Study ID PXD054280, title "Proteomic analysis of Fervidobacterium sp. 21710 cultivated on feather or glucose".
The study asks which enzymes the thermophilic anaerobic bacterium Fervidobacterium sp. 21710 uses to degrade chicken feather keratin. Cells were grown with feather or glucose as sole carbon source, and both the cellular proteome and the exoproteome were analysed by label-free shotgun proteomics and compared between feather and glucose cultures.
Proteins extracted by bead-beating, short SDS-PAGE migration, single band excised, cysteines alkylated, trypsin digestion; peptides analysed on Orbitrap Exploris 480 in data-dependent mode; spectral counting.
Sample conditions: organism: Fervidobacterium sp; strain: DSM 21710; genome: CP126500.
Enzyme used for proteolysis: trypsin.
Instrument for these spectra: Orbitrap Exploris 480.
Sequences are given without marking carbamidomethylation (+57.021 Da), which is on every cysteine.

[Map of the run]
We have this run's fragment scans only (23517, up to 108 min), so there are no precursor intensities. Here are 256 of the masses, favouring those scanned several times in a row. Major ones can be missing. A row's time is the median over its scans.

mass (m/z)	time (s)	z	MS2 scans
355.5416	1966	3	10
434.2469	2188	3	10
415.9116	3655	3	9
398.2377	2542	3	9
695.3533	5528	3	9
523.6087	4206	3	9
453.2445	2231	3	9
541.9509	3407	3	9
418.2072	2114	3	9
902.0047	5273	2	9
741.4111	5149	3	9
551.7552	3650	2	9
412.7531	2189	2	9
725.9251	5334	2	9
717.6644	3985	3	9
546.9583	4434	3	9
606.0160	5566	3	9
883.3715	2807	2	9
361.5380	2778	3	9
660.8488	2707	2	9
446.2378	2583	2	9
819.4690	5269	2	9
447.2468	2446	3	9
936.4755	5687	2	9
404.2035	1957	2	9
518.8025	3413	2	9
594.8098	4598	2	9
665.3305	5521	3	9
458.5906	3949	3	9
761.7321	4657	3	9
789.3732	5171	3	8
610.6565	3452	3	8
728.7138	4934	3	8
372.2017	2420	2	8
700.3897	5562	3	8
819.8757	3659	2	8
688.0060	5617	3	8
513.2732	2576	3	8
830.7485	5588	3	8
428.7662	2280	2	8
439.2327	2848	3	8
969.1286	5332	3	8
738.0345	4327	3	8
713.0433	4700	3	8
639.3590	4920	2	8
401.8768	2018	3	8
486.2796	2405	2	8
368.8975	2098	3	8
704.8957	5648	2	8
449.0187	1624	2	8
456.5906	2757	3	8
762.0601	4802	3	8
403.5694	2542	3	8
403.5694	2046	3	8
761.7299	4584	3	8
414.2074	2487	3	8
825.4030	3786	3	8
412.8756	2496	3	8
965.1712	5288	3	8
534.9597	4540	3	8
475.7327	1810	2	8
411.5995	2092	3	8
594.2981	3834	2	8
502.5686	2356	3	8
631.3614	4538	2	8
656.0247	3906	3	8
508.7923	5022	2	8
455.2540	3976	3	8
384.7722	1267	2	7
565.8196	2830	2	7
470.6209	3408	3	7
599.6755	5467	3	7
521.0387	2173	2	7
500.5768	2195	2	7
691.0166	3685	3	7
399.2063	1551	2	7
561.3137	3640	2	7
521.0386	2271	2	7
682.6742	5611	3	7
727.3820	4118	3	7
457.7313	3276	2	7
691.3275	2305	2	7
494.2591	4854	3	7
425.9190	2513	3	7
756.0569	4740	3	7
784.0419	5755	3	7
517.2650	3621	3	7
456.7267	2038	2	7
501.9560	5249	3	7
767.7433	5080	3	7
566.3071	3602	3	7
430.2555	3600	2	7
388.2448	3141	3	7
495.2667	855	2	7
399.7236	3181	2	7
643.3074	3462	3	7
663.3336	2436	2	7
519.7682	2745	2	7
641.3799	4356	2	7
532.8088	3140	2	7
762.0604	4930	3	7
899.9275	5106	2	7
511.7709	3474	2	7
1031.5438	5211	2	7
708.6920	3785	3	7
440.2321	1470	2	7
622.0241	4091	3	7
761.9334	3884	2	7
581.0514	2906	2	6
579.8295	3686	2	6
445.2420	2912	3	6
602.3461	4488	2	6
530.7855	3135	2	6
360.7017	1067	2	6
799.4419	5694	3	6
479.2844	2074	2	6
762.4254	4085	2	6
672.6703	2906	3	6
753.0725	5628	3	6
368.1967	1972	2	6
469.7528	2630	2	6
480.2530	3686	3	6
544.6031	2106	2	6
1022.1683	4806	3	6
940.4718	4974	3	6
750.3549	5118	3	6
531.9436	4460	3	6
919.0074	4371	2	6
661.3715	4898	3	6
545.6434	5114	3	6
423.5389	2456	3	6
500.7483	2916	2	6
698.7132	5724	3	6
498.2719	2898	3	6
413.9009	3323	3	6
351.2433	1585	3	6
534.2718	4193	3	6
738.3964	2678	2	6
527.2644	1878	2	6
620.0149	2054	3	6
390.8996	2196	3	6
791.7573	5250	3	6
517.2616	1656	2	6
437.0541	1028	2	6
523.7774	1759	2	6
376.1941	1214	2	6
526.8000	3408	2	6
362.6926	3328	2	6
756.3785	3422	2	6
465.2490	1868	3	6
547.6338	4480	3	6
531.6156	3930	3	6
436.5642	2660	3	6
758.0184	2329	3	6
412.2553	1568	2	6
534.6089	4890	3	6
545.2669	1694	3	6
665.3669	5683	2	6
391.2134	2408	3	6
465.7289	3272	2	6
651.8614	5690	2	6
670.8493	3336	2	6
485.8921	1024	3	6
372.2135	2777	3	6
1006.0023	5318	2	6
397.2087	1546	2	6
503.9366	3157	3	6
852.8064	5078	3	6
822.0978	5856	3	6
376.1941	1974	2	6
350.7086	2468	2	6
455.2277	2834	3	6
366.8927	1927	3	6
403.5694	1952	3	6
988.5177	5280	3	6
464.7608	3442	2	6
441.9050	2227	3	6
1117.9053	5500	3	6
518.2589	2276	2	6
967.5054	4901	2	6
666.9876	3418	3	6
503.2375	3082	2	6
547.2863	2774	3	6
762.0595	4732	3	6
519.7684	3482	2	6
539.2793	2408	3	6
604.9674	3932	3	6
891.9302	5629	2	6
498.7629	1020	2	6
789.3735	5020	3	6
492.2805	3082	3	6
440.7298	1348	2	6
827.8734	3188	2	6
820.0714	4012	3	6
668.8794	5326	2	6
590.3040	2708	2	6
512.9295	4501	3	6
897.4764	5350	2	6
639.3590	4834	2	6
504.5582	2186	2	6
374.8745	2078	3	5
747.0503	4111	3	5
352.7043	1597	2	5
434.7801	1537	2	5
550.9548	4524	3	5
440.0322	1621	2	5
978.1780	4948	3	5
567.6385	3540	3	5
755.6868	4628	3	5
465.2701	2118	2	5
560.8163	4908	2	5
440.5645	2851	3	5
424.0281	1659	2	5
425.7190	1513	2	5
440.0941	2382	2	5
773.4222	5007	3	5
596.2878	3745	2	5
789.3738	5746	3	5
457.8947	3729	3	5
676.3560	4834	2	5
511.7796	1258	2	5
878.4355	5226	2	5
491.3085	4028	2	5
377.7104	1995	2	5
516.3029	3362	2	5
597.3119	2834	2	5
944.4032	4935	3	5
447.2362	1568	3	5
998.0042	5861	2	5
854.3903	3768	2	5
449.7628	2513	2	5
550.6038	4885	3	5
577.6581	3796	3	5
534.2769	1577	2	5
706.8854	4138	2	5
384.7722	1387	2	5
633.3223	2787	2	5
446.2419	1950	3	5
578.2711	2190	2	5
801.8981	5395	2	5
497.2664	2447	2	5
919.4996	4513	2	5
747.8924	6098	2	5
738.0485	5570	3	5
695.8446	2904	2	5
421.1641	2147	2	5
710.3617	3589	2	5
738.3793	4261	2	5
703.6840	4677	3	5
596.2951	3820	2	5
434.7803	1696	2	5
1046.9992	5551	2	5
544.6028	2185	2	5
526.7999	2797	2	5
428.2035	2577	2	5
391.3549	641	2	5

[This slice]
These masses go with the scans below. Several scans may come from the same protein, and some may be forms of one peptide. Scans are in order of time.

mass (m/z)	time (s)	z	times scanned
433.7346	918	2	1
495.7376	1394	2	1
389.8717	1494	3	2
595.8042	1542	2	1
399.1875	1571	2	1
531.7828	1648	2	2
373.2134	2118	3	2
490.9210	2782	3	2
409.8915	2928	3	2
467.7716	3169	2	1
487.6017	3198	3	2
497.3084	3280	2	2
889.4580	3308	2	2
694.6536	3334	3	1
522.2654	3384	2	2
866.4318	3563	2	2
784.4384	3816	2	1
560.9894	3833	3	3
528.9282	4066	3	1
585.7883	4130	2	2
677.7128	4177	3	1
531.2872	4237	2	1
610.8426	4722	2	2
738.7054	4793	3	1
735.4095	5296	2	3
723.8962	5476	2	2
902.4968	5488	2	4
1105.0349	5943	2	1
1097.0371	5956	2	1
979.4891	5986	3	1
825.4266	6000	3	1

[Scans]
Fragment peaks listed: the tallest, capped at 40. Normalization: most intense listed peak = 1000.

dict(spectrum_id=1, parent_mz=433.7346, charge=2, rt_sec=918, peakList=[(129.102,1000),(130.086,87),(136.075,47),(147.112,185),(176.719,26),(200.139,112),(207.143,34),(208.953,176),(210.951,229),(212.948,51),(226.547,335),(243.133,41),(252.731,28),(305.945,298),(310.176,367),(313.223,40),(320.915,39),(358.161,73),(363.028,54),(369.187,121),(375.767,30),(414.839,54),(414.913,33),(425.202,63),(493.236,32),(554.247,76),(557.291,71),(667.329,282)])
Ranking:
* AKLEDYK, probability 0.98
Marked peaks:
  129.102 y1-H2O
  310.176 y2
  667.329 y5
  147.112 y1
  200.139 b2
  130.086 y1-NH3
  554.247 y4
  358.161 internal LED
  557.291 b5
  425.202 y3
  136.075 immonium Y
  313.223 b3

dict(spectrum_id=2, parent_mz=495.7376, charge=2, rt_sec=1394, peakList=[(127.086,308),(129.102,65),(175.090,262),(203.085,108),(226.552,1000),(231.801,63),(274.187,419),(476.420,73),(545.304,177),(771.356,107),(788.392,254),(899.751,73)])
Ranking:
* AMNEGVDVR, probability 0.90
Marked peaks:
  274.187 y2
  175.090 a2
  788.392 y7
  545.304 y5
  203.085 b2
  771.356 y7-NH3

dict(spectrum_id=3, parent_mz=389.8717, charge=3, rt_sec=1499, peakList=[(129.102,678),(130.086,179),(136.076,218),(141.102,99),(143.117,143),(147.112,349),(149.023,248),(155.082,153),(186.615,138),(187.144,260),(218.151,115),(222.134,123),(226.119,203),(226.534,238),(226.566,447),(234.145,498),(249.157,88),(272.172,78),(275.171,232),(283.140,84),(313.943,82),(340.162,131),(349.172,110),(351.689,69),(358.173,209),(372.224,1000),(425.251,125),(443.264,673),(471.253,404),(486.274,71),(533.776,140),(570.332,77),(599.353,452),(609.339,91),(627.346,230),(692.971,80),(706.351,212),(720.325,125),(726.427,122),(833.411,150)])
Ranking:
* TIRDYGLDSK, probability 0.99
Marked peaks:
  129.102 y1-H2O
  234.145 y2
  147.112 y1
  187.144 a2
  136.076 immonium Y
  706.351 b6
  130.086 y1-NH3
  533.776 y9(2+)
  349.172 y3
  486.274 b4

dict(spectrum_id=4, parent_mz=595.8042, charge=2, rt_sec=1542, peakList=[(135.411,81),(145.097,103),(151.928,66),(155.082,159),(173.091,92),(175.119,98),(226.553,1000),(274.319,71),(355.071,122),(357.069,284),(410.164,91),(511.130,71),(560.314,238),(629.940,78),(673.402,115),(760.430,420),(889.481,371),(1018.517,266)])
Ranking:
* ATEESLNTAVR, probability 0.99
Marked peaks:
  760.430 y7
  889.481 y8
  1018.517 y9
  560.314 y5
  155.082 b2-H2O
  673.402 y6
  145.097 a2
  175.119 y1
  173.091 b2

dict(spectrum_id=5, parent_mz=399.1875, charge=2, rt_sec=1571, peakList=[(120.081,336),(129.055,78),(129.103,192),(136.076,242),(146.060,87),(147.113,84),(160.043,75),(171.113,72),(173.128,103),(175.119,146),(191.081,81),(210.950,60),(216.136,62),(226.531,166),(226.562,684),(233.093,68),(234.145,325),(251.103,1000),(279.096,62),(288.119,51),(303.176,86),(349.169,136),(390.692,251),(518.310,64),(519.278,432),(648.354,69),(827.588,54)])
Compared with scan 3, the neutral mass is about 370.23 Da lighter. Shared peaks include that scan's y1, y2 and y3.
Ranking:
* DYGLDSK, probability 0.95
Marked peaks:
  251.103 a2
  519.278 y5
  234.145 y2
  136.076 immonium Y
  129.103 y1-H2O
  349.169 y3
  147.113 y1
  171.113 internal GL
  279.096 b2
  216.136 y2-H2O

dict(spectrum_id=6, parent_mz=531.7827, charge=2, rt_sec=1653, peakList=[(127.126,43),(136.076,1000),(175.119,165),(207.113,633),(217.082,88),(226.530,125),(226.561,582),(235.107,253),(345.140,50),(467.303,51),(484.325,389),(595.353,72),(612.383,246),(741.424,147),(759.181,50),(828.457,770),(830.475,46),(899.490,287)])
Ranking:
* YASEQPLVR, probability 0.50
* YASEQPIVR, probability 0.50
Marked peaks under the best match:
  136.076 immonium Y
  828.457 y7
  207.113 a2
  484.325 y4
  899.490 y8
  235.107 b2
  612.383 y5
  175.119 y1
  741.424 y6
  217.082 internal SE
  595.353 y5-NH3
  345.140 internal SEQ

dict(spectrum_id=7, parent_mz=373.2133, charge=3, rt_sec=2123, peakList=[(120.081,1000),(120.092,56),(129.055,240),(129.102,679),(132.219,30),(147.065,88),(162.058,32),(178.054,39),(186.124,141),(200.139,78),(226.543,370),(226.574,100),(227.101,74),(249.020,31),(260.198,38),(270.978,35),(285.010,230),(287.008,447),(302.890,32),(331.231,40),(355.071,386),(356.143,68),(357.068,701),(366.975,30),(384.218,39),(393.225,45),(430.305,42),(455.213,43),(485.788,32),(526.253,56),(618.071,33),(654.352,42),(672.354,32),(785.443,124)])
Ranking:
* FGKPEEVAKL, probability 0.90
Marked peaks:
  120.081 immonium F
  785.443 y7
  526.253 internal PEEVA
  393.225 y7(2+)
  455.213 internal PEEV
  654.352 internal PEEVAK
  430.305 y4
  331.231 y3
  384.218 y7-H2O(2+)
  260.198 y2
  485.788 y9(2+)

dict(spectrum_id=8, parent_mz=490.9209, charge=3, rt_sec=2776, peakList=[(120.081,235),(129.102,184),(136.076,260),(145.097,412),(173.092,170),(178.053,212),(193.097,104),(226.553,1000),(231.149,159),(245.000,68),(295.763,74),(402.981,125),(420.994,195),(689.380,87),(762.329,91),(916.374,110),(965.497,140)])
Ranking:
* TAIGYFEVEGEKK, probability 0.90
Marked peaks:
  145.097 a2
  136.076 immonium Y
  120.081 immonium F
  129.102 y1-H2O
  173.092 b2
  965.497 y8
  689.380 y6

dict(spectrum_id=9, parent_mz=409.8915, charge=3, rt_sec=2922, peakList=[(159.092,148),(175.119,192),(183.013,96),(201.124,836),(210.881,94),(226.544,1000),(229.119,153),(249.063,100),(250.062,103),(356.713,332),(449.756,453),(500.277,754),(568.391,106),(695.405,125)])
Ranking:
* DITWGPNLRR, probability 0.90
Marked peaks:
  201.124 a2
  500.277 y8(2+)
  449.756 y7(2+)
  356.713 y6(2+)
  175.119 y1
  229.119 b2
  159.092 immonium W
  695.405 y6-NH3

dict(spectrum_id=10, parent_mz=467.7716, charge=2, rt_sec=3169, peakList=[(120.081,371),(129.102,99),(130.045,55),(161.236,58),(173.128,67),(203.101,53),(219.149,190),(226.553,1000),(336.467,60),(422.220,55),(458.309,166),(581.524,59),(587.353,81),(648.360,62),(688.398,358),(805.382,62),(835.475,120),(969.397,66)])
Ranking:
* VFTEGLIR, probability 0.99
Marked peaks:
  120.081 immonium F
  688.398 y6
  219.149 a2
  458.309 y4
  835.475 y7
  587.353 y5

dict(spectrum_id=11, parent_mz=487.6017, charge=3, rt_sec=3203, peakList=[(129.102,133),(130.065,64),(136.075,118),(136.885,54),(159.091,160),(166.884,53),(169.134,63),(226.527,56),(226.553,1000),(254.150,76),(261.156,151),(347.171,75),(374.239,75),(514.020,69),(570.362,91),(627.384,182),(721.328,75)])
Ranking:
* YKENWLGPVINK, probability 0.90
Marked peaks:
  627.384 y6
  159.091 immonium W
  261.156 y2
  129.102 y1-H2O
  136.075 immonium Y
  570.362 y5
  254.150 internal GPV
  374.239 y3
  721.328 b5

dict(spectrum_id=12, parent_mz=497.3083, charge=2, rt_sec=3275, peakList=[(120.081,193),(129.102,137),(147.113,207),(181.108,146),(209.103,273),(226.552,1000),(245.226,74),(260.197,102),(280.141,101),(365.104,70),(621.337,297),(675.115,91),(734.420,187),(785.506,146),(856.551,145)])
Ranking:
* AHILEGLIK, probability 0.85
Marked peaks:
  621.337 b6
  209.103 b2
  147.113 y1
  734.420 b7
  785.506 y7
  181.108 a2
  129.102 y1-H2O
  260.197 y2

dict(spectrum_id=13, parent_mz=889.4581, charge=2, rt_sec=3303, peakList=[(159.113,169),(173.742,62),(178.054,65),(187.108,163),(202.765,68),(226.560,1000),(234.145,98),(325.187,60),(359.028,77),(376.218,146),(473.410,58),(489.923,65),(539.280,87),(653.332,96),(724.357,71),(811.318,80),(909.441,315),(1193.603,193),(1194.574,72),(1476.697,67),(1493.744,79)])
Ranking:
* SVVGLEGNIGQANYAASK, probability 0.90
Marked peaks:
  909.441 y9
  1193.603 y12
  159.113 a2
  187.108 b2
  376.218 y4
  234.145 y2
  653.332 y6
  539.280 y5
  724.357 y7
  325.187 b4-H2O

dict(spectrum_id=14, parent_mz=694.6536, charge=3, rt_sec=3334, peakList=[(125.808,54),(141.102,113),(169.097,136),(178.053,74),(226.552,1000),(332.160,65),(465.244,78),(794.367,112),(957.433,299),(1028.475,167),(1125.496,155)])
Ranking:
* TWKEDPEAPAYVDDGFGGK, probability 0.60
Marked peaks:
  957.433 b8
  1028.475 y10
  794.367 y8
  465.244 y5
  332.160 internal PAY

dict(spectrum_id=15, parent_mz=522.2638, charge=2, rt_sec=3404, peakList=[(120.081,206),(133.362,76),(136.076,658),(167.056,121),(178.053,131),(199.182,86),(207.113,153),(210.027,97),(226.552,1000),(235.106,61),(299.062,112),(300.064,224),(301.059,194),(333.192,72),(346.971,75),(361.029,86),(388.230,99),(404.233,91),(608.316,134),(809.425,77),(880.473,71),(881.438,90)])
Ranking:
* YAEYIAWK, probability 0.99
Marked peaks:
  136.076 immonium Y
  207.113 a2
  404.233 y3
  809.425 y6
  333.192 y2
  880.473 y7
  235.106 b2

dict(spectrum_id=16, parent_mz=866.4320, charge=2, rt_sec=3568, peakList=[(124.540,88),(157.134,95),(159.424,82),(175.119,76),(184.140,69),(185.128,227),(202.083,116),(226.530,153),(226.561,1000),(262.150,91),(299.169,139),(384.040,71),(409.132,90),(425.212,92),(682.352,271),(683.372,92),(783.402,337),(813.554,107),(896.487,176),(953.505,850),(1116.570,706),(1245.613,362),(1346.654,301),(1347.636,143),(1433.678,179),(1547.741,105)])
Ranking:
* IANSTEYGLTGSLYSR, probability 0.99
Marked peaks:
  953.505 y9
  1116.570 y10
  1245.613 y11
  783.402 y7
  1346.654 y12
  682.352 y6
  185.128 b2
  1433.678 y13
  896.487 y8
  299.169 b3
  202.083 internal NS
  1547.741 y14
  157.134 a2
  425.212 y3
  262.150 y2
  175.119 y1

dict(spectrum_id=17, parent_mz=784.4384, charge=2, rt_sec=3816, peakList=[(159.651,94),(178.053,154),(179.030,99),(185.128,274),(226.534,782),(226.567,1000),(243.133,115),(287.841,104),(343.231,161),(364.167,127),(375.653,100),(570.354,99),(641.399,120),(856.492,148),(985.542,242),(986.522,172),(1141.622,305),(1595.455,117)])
Ranking:
* LAIEGVESQAGGLPVK, probability 0.90
Marked peaks:
  1141.622 y12
  185.128 b2
  985.542 y10
  343.231 y3
  856.492 y9
  641.399 y7
  570.354 y6

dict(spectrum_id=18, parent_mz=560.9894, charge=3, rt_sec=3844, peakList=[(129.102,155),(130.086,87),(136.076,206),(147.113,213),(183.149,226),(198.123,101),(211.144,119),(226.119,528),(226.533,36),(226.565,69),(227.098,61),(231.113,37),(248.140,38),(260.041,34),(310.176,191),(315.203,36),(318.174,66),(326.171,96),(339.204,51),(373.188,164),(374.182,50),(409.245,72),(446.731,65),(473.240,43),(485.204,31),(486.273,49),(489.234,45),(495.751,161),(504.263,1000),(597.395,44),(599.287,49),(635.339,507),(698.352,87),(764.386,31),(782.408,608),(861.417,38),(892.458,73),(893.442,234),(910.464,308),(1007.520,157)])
Ranking:
* KIELIIADDQLNPAK, probability 0.60
Marked peaks:
  147.113 y1
  129.102 y1-H2O
  130.086 y1-NH3
  597.395 b5
  315.203 y3
Looks chimeric with: LPQFPEVYK (2+, m/z 560.81): b2 211.144, y2 310.176, b3 339.204, y3 409.245, b4 486.273, y5 635.339, y6 782.408, y7 910.464, y8 1007.520

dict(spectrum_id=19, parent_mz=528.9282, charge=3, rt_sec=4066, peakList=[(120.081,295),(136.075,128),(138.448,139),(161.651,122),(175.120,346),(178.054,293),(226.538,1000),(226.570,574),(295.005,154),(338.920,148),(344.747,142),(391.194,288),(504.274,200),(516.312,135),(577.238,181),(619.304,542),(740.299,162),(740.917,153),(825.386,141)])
Ranking:
* FYHEYILDITDR, probability 0.99
Marked peaks:
  619.304 y5
  175.120 y1
  120.081 immonium F
  391.194 y3
  504.274 y4
  577.238 b4
  740.299 b5
  136.075 immonium Y

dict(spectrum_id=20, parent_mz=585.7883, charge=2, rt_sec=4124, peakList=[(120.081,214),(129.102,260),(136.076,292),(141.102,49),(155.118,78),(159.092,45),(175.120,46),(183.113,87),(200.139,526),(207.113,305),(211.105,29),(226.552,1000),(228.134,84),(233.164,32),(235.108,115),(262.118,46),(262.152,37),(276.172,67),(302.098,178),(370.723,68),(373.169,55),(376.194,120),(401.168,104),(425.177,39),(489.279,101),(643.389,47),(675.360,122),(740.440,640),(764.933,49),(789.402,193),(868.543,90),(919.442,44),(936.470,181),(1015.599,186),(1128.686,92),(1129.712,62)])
Ranking:
* AYFNWINSR, probability 0.99
Marked peaks:
  207.113 a2
  136.076 immonium Y
  120.081 immonium F
  789.402 y6
  936.470 y7
  675.360 y5
  376.194 y3
  235.108 b2
  489.279 y4
  175.120 y1
  159.092 immonium W
  919.442 y7-NH3
  262.152 y2
Looks chimeric with: NIGDEVIFKPGGIIQR (3+, m/z 586.00): b2 228.134, y6 643.389, y7 740.440, y8 868.543, y10 1128.686

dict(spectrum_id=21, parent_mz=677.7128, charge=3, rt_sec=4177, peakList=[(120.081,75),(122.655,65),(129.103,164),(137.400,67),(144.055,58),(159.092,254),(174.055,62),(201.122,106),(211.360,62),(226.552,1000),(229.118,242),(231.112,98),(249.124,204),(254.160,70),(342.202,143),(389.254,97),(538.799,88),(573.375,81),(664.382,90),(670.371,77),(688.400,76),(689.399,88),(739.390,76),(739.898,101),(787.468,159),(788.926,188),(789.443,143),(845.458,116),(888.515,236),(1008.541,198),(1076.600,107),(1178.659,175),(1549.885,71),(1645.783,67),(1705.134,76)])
Ranking:
* IDILVNNAGITKDNLVYR, probability 0.90
Marked peaks:
  229.118 b2
  1008.541 y8
  788.926 y14(2+)
  1178.659 y10
  342.202 b3
  789.443 b15-NH3(2+)
  845.458 y15(2+)
  201.122 a2
  739.898 y13(2+)+i
  664.382 y5
  739.390 y13(2+)

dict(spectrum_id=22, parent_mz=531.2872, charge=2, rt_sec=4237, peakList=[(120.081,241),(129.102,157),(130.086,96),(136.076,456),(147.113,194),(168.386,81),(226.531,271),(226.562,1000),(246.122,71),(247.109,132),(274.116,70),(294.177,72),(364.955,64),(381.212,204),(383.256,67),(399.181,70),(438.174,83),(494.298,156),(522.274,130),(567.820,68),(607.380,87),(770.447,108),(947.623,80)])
Ranking:
* QYYLISFK, probability 0.99
Marked peaks:
  136.076 immonium Y
  120.081 immonium F
  381.212 y3
  147.113 y1
  129.102 y1-H2O
  494.298 y4
  770.447 y6
  130.086 y1-NH3
  607.380 y5
  294.177 y2
  274.116 b2-H2O

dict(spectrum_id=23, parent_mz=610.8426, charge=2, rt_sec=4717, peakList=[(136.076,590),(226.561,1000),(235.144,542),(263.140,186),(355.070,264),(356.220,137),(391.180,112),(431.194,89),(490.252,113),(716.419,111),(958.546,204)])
Ranking:
* YVLELIVDEK, probability 0.90
Marked peaks:
  136.076 immonium Y
  235.144 a2
  958.546 y8
  263.140 b2
  356.220 internal LEL
  490.252 y4
  391.180 y3
  716.419 y6

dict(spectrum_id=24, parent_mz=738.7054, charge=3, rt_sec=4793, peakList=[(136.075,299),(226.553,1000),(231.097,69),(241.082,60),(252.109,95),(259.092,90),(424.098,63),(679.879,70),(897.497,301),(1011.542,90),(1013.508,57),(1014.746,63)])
Ranking:
* EEYSYLAPLHNPPNIMGIR, probability 0.60
Marked peaks:
  897.497 y8
  136.075 immonium Y
  252.109 internal HN
  259.092 b2
  1011.542 y9
  679.879 y12(2+)
  231.097 a2
  241.082 b2-H2O

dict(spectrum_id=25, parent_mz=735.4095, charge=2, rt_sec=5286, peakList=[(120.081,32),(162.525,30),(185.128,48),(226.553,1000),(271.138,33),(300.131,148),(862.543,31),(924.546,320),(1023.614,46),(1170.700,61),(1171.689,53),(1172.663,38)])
Ranking:
* NGQFVPLTDLIRP, probability 0.90
Marked peaks:
  924.546 y8
  300.131 b3
  1170.700 y10
  1023.614 y9
  120.081 immonium F

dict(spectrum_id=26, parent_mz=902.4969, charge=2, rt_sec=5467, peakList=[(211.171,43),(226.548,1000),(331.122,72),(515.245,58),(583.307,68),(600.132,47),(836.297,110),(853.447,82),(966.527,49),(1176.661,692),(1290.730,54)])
Ranking:
* IASENLPLIYTVN[Deamidated]SLR, probability 0.40
* LASENLPLIYTVN[Deamidated]SLR, probability 0.40
Marked peaks under the best match:
  1176.661 y10
  853.447 y7
  331.122 internal SEN
  515.245 b5
  966.527 y8

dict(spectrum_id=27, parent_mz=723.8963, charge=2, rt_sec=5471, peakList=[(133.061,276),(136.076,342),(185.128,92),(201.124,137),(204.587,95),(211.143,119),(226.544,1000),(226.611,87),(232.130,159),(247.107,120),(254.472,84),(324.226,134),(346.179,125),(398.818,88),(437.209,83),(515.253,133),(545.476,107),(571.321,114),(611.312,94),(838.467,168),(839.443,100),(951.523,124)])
Ranking:
* IASENLPLIYTVN, probability 0.45
* LASENLPLIYTVN, probability 0.45
Marked peaks under the best match:
  136.076 immonium Y
  133.061 y1
  838.467 b8
  232.130 y2
  515.253 b5
  611.312 b6-NH3
  185.128 b2

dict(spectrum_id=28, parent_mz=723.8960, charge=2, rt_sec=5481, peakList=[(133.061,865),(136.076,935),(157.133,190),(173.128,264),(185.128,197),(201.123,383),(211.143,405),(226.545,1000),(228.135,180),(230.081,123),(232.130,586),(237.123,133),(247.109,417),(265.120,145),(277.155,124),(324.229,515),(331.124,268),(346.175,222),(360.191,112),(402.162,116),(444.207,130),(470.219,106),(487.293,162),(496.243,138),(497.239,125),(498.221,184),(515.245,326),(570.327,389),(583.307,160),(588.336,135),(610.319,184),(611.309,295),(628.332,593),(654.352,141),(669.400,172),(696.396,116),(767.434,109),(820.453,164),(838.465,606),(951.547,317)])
Ranking:
* IASENLPLIYTVN, probability 0.50
* LASENLPLIYTVN, probability 0.50
Marked peaks under the best match:
  136.076 immonium Y
  133.061 y1
  838.465 b8
  628.332 b6
  232.130 y2
  324.229 internal LPL
  247.109 internal YT-H2O
  211.143 internal LP
  201.123 internal TV
  515.245 b5
  951.547 b9
  611.309 b6-NH3
  331.124 internal SEN
  173.128 internal TV-CO
  185.128 b2
  157.133 a2
  498.221 b5-NH3
  610.319 b6-H2O
  228.135 internal NL
  820.453 b8-H2O
  487.293 internal PLIY
  265.120 internal YT
  496.243 y4
  588.336 internal PLIYT
  237.123 internal YT-CO
  444.207 internal SENL
  497.239 b5-H2O
  277.155 internal IY
  402.162 internal ASEN

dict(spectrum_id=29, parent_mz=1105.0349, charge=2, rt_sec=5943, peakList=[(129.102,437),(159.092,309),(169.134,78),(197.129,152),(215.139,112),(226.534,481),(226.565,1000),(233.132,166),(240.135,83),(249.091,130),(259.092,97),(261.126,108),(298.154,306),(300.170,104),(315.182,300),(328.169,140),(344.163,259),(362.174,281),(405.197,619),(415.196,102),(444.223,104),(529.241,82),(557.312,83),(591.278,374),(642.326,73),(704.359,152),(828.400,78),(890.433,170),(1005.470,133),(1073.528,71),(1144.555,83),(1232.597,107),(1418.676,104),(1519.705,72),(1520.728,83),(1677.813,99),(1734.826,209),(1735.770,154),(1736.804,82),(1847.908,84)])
Ranking:
* ITM[Oxidation]LGGTTWNLDWLWKEE, probability 0.99
Marked peaks:
  405.197 y3
  591.278 y4
  159.092 immonium W
  315.182 internal WK
  362.174 b3
  344.163 b3-H2O
  1734.826 y14
  890.433 y6
  233.132 internal M[Oxidation]L-CO
  704.359 y5
  197.129 b2-H2O
  1005.470 y7
  249.091 internal TM[Oxidation]
  215.139 b2
  261.126 internal M[Oxidation]L
  1232.597 y9
  1418.676 y10
  300.170 internal WL
  444.223 internal WKE
  415.196 internal LDW
  1677.813 y13
  259.092 y2-H2O
  1847.908 y15
  557.312 internal LWKE
  529.241 internal WNLD
  1519.705 y11
  1073.528 b10-H2O

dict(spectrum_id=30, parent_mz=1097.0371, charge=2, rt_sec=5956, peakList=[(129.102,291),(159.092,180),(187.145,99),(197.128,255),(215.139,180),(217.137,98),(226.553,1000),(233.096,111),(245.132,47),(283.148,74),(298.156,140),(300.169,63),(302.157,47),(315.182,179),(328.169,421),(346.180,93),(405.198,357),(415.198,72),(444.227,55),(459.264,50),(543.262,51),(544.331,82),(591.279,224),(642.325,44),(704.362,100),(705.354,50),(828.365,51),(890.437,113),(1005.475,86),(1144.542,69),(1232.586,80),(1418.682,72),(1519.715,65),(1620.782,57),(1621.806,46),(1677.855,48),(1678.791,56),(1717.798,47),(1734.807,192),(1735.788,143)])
Compared with scan 29, the neutral mass is about 16.00 Da lighter. Recurring here: that scan's y4, y5, y6, y7, y9, y10, y11 and y14. Shifted by that mass: scan 29's b3 to 346.180.
Ranking:
* ITMLGGTTWNLDWLWKEE, probability 0.99
Marked peaks:
  328.169 b3-H2O
  405.198 y3
  197.128 b2-H2O
  591.279 y4
  1734.807 y14
  215.139 b2
  159.092 immonium W
  315.182 internal WK
  890.437 y6
  233.096 internal TM
  704.362 y5
  187.145 a2
  217.137 internal ML-CO
  346.180 b3
  1005.475 y7
  1232.586 y9
  415.198 internal LDW
  1418.682 y10
  1519.715 y11
  300.169 internal WL
  1620.782 y12
  444.227 internal WKE
  459.264 b4
  1717.798 y14-NH3
  245.132 internal ML

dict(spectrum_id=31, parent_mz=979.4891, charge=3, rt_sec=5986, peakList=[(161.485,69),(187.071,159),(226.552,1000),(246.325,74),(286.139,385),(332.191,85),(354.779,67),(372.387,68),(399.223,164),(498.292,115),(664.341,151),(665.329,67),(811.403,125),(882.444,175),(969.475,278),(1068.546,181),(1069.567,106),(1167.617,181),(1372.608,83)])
Ranking:
* DAVIVDETADLDAAAEGIVVSAFGFQGQK, probability 0.90
Marked peaks:
  286.139 b3
  969.475 y9
  1167.617 y11
  1068.546 y10
  882.444 y8
  399.223 b4
  187.071 b2
  664.341 y6
  811.403 y7
  498.292 b5
  332.191 y3

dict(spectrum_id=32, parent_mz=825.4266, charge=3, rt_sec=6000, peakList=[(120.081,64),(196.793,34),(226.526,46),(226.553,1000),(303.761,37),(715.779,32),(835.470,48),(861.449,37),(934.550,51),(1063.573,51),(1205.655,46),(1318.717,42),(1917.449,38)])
Ranking:
* EIMSSYAVAGFIAAEVFTEGLIR, probability 0.60
Marked peaks:
  120.081 immonium F
  934.550 y8
  1063.573 y9
  835.470 y7
  1205.655 y11
  1318.717 y12

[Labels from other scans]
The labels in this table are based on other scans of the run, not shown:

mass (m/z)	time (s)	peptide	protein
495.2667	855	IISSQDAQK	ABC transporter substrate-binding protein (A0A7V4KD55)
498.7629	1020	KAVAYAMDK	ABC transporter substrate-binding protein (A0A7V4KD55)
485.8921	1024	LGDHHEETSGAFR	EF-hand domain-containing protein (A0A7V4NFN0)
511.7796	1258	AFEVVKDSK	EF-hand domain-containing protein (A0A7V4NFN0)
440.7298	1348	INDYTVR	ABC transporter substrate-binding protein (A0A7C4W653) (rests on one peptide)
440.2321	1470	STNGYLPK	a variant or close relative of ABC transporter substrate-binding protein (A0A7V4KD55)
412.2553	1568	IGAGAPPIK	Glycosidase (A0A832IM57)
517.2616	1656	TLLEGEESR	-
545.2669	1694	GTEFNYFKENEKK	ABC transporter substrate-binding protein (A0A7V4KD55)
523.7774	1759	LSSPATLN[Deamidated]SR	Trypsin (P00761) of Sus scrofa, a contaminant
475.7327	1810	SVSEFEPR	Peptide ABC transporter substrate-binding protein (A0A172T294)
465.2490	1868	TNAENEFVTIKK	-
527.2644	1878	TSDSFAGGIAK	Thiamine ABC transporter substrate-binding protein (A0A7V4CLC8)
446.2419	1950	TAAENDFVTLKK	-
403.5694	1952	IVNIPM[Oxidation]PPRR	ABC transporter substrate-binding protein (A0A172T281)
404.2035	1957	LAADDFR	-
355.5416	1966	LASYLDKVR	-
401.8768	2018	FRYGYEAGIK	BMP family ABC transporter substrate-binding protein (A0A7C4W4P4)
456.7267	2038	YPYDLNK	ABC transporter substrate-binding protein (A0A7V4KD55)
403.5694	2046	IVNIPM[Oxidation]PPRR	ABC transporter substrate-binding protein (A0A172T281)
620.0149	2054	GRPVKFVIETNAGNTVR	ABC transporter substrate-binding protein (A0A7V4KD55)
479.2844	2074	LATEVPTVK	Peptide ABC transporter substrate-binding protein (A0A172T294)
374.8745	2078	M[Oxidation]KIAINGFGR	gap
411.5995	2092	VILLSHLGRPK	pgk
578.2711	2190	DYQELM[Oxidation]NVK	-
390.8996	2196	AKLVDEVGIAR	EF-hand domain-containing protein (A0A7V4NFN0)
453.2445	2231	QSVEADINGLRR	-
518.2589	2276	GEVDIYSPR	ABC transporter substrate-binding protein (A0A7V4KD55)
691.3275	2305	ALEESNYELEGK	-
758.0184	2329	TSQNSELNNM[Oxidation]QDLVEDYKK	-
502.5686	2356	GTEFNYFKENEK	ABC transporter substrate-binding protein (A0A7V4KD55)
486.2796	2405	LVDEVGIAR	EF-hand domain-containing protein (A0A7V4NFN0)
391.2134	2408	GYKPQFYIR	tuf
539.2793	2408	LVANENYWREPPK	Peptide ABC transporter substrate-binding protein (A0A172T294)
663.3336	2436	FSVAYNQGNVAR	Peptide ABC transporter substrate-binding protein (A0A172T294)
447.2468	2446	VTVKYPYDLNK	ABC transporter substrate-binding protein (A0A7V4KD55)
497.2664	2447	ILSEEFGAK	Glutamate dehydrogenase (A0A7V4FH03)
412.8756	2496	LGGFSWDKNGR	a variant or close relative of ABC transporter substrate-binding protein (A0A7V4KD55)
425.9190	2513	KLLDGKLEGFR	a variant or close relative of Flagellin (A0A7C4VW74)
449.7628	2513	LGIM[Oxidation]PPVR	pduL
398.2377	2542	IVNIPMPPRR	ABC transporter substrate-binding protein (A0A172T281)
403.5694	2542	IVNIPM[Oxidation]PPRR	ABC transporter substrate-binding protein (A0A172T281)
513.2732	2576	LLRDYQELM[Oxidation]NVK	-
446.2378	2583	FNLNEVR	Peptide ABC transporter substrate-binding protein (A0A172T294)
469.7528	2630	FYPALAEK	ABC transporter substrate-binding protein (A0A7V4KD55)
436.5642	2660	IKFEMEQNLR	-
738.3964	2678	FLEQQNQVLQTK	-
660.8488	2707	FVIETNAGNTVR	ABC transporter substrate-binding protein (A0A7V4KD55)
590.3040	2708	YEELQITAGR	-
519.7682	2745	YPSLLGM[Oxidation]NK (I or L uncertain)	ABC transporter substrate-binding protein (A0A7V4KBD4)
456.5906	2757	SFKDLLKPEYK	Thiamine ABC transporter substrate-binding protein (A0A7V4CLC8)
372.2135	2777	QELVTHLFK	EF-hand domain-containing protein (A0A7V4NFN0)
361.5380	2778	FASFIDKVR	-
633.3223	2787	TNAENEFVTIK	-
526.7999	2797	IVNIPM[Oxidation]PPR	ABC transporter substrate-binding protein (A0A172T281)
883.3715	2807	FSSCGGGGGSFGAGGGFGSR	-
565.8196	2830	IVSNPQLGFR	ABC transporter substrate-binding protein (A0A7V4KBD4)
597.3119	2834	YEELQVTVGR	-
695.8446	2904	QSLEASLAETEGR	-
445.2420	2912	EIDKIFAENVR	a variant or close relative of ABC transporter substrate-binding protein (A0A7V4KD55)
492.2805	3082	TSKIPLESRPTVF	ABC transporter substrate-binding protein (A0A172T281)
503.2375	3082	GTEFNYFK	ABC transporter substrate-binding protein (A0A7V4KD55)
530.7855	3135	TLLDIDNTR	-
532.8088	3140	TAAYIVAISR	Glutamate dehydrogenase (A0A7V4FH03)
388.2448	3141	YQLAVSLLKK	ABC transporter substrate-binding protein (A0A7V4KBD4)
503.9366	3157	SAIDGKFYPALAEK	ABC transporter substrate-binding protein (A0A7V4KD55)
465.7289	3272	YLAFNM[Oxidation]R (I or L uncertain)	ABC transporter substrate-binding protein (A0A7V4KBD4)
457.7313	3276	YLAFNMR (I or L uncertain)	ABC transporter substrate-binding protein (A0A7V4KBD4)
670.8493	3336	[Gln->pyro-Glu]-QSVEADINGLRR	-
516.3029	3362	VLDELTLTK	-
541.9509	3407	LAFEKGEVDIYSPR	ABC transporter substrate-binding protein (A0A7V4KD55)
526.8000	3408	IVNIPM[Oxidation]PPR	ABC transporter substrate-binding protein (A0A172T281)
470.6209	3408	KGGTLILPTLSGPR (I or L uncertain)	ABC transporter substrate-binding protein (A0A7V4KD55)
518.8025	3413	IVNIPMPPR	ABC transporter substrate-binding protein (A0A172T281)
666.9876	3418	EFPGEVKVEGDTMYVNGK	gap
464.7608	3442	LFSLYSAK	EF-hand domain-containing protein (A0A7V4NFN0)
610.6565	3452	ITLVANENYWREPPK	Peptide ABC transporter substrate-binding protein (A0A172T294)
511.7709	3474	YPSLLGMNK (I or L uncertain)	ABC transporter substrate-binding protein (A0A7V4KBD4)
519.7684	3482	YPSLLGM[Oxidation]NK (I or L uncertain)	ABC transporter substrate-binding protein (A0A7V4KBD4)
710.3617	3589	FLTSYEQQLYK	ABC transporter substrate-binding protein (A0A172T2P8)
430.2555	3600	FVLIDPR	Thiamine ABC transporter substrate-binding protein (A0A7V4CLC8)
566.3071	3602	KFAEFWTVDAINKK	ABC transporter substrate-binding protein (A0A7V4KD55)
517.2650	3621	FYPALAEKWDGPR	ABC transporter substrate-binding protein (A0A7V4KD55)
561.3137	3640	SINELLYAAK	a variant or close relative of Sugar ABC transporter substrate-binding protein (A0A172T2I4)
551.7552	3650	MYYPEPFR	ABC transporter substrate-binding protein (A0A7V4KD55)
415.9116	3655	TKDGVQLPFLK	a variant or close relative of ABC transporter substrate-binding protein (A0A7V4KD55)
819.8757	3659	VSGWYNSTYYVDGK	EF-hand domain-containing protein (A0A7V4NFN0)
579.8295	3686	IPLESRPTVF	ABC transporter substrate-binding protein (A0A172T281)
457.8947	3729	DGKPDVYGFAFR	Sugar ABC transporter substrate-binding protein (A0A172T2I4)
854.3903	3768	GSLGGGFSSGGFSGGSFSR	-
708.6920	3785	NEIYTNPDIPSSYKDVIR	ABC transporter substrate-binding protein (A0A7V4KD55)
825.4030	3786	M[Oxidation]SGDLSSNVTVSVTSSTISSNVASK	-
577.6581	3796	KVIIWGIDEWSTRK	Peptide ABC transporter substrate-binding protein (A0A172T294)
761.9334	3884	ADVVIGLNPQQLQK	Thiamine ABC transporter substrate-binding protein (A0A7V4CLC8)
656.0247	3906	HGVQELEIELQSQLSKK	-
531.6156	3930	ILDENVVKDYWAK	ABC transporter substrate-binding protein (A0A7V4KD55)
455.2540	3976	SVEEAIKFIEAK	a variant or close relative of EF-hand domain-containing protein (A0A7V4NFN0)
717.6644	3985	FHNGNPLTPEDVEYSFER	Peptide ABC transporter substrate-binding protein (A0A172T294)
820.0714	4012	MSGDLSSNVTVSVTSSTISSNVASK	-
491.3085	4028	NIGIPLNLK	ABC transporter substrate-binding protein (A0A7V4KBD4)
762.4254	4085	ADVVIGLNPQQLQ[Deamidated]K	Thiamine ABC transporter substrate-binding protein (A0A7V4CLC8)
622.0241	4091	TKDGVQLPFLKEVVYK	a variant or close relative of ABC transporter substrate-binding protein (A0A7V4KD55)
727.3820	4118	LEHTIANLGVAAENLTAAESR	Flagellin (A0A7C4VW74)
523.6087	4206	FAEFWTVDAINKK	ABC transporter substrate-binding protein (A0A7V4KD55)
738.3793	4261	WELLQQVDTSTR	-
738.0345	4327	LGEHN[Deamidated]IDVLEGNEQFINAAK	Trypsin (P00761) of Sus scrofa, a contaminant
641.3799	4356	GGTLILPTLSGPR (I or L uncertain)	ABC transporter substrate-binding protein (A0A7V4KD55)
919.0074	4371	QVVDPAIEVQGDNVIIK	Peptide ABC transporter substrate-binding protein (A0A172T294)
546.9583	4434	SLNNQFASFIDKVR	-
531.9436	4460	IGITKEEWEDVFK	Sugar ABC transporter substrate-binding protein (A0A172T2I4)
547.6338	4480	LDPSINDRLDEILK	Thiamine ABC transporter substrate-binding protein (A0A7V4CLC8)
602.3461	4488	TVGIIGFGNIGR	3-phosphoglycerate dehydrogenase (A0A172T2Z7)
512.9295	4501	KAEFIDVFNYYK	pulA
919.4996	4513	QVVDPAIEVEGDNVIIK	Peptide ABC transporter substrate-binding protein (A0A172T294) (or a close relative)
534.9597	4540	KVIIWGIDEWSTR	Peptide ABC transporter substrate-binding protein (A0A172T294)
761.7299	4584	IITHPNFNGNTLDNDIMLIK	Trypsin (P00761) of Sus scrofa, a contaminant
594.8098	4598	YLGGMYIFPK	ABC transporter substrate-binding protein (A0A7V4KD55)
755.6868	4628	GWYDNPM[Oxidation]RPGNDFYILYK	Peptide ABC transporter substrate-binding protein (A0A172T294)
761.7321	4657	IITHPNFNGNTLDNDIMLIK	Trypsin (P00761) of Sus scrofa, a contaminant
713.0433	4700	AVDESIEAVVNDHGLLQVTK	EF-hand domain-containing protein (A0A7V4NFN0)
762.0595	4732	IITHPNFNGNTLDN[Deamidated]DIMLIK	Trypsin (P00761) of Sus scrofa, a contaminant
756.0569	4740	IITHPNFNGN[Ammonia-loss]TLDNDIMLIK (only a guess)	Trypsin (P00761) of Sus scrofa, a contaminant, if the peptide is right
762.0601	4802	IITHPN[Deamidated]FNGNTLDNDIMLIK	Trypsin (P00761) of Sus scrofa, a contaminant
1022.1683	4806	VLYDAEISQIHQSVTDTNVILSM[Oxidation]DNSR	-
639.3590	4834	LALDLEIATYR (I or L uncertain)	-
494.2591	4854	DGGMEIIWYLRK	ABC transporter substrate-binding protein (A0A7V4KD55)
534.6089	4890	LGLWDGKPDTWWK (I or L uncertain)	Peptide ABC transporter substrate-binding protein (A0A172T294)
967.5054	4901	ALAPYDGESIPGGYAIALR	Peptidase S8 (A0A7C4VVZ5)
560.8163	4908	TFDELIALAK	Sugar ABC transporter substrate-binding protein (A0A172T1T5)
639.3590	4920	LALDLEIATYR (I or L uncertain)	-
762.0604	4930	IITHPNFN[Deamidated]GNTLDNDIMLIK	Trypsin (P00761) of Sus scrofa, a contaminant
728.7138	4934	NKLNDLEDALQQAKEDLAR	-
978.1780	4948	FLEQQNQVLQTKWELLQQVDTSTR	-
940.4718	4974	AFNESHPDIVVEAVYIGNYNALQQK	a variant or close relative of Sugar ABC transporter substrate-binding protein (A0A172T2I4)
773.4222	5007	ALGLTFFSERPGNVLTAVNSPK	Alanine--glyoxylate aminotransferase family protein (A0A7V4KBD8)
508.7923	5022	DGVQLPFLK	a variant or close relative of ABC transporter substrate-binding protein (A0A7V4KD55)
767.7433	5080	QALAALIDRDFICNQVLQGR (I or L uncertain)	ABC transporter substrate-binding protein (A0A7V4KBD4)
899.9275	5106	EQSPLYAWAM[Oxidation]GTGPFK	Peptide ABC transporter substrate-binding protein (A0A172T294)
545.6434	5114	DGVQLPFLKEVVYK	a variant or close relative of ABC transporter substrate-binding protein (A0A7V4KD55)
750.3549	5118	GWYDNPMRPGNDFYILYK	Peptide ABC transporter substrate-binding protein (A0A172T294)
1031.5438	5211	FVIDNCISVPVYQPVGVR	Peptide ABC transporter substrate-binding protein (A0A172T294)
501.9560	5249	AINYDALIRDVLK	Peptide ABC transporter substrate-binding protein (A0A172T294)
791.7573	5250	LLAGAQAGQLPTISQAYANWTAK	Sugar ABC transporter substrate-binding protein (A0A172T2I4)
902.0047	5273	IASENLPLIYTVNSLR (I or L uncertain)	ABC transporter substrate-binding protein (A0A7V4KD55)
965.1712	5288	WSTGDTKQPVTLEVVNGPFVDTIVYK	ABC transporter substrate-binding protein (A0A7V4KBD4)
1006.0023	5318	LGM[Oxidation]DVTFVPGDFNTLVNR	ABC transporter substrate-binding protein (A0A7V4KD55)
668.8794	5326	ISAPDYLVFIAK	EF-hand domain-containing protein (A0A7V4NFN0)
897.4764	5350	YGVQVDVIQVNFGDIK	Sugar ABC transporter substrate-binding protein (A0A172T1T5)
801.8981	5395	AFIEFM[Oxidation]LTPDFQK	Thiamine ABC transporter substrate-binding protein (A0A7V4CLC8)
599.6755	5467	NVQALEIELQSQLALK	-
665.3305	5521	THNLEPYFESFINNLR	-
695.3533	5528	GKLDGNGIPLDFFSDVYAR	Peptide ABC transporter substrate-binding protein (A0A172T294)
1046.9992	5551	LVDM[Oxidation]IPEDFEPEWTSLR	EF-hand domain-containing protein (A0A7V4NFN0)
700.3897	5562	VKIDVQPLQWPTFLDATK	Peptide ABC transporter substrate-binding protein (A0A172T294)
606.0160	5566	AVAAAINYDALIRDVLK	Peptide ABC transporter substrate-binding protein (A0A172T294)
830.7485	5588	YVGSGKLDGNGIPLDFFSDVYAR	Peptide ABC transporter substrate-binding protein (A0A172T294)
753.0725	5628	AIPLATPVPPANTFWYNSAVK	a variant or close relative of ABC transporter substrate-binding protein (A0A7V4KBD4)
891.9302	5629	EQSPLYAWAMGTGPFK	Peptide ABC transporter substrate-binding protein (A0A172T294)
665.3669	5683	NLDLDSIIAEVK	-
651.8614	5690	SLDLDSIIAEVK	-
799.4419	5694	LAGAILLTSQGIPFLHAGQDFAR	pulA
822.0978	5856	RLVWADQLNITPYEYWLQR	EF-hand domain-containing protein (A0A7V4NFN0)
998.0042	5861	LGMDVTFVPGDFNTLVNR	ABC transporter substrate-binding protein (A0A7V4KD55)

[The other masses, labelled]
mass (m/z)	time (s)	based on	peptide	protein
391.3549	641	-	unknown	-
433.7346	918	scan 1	AKLEDYK	ABC transporter substrate-binding protein (A0A172T2G0)
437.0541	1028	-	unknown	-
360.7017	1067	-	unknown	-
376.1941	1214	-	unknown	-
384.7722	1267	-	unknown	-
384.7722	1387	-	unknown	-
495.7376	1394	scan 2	AMNEGVDVR	Glycoside hydrolase family 1 protein (A0A7V4NFU4)
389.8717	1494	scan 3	TIRDYGLDSK	ABC transporter substrate-binding protein (A0A172T2G0)
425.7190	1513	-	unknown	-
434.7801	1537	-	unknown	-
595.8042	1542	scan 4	ATEESLNTAVR	Uncharacterized protein (A0A172T2J7)
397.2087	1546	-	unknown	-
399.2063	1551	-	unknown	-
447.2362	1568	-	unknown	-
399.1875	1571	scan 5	DYGLDSK	ABC transporter substrate-binding protein (A0A172T2G0)
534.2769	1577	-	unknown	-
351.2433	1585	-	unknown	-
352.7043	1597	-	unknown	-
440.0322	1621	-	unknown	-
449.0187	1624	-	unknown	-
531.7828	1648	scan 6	YASEQPLVR (I or L uncertain)	pruA
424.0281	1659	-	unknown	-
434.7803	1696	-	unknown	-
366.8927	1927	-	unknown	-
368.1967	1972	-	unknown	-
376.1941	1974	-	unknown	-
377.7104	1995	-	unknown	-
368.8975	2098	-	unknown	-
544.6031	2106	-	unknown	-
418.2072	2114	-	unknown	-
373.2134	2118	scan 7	FGKPEEVAKL	3-ketoacyl-ACP reductase (A0A172T205)
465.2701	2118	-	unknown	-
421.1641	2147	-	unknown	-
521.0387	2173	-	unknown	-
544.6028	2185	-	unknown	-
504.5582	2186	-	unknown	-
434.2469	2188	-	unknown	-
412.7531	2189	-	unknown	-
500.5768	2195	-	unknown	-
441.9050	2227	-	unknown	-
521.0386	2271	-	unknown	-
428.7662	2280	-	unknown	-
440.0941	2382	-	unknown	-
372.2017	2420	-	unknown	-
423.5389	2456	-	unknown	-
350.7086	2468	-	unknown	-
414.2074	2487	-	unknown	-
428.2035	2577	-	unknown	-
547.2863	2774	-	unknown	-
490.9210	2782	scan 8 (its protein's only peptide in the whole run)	TAIGYFEVEGEKK	GatB/YqeY domain-containing protein (A0A7V4KCG1) (rests on one peptide)
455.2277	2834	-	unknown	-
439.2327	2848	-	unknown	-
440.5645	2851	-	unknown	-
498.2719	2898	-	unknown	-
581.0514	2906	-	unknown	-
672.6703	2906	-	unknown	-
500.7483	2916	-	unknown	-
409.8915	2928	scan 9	DITWGPNLRR	ABC transporter substrate-binding protein (A0A172T2G0)
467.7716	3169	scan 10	VFTEGLIR	ABC transporter substrate-binding protein (A0A172T2G0)
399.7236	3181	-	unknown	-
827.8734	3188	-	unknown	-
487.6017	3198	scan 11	YKENWLGPVINK	pruA
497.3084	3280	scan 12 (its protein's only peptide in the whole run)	AHILEGLIK	gyrA (rests on one peptide)
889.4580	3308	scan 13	SVVGLEGNIGQANYAASK	3-ketoacyl-ACP reductase (A0A172T205)
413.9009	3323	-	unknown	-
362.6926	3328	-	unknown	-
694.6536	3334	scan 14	TWKEDPEAPAYVDDGFGGK (uncertain)	Glycoside hydrolase family 13 (A0A7C4S057), if the peptide is right
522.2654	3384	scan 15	YAEYIAWK	Glycoside hydrolase family 1 protein (A0A7V4NFU4)
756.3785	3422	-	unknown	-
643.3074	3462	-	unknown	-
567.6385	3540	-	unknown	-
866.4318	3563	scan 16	IANSTEYGLTGSLYSR	pruA
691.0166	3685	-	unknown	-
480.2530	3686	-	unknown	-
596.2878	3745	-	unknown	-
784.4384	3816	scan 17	LAIEGVESQAGGLPVK	Glycoside hydrolase family 13 (A0A7C4S057)
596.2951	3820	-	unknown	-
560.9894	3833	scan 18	KIELIIADDQLNPAK (uncertain)	ABC transporter substrate-binding protein (A0A172T2G0), if the peptide is right
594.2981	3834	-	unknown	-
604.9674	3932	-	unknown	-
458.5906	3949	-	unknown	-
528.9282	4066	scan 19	FYHEYILDITDR	a variant or close relative of 3-ketoacyl-ACP reductase (A0A172T205)
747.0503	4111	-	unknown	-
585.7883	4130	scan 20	AYFNWINSR	ABC transporter substrate-binding protein (A0A172T2G0)
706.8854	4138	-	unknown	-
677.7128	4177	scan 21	IDILVNNAGITKDNLVYR	3-ketoacyl-ACP reductase (A0A172T205)
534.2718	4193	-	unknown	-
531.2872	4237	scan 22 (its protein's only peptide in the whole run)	QYYLISFK	Carbohydrate-binding protein CenC (A0A7V4KF06) (rests on one peptide)
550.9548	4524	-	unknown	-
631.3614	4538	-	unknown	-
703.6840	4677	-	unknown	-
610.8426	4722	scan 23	YVLELIVDEK	ackA
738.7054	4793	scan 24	EEYSYLAPLHNPPNIMGIR (uncertain)	ackA, if the peptide is right
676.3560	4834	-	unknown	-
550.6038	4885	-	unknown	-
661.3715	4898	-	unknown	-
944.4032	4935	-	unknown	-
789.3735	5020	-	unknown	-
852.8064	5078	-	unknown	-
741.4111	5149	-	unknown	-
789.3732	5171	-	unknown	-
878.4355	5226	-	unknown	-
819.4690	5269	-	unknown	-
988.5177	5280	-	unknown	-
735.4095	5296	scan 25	NGQFVPLTDLIRP	ABC transporter substrate-binding protein (A0A172T2G0)
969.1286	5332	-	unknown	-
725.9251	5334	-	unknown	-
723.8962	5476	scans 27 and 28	IASENLPLIYTVN (I or L uncertain)	ABC transporter substrate-binding protein (A0A7V4KD55)
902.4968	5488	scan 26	IASENLPLIYTVN[Deamidated]SLR (I or L uncertain)	ABC transporter substrate-binding protein (A0A7V4KD55)
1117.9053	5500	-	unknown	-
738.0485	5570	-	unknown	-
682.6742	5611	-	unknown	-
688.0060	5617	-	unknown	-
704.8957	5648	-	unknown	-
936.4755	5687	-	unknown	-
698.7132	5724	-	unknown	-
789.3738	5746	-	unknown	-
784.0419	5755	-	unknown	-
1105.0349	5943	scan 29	ITM[Oxidation]LGGTTWNLDWLWKEE	ABC transporter substrate-binding protein (A0A7V4KD55)
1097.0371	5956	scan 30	ITMLGGTTWNLDWLWKEE	ABC transporter substrate-binding protein (A0A7V4KD55)
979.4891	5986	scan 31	DAVIVDETADLDAAAEGIVVSAFGFQGQK	pruA
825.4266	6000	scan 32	EIMSSYAVAGFIAAEVFTEGLIR (uncertain)	ABC transporter substrate-binding protein (A0A172T2G0), if the peptide is right
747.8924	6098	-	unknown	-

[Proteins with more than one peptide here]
- Scans 1, 3, 5, 9, 10, 20 and 25: 7 peptides of ABC transporter substrate-binding protein (ENT72_00375, A0A172T2G0, Fervidobacterium pennivorans). These scans cover residues 53-61, 186-192, 238-247, 319-326, 353-362 and 374-386 of its 386 residues. Scans 18 and 32 may belong here too.
- Scans 2 and 15: 2 peptides of Glycoside hydrolase family 1 protein (ENT78_10720, A0A7V4NFU4, Fervidobacterium pennivorans). These scans cover residues 174-181 and 392-400 of its 465 residues.
- Scans 6, 11, 16 and 31: 4 peptides of L-glutamate gamma-semialdehyde dehydrogenase (pruA, A0A172T465, Fervidobacterium pennivorans). These scans cover residues 159-167, 299-327, 362-373 and 445-460 of its 524 residues.
- Scans 7, 13, 19 and 21: 4 peptides of 3-ketoacyl-ACP reductase (JM64_02540, A0A172T205, Fervidobacterium pennivorans) or of its close relatives.
- Scans 26, 27, 28, 29 and 30: 3 peptides of ABC transporter substrate-binding protein (ENL60_01750, A0A7V4KD55, Fervidobacterium pennivorans). These scans cover residues 532-547 and 560-577 of its 577 residues.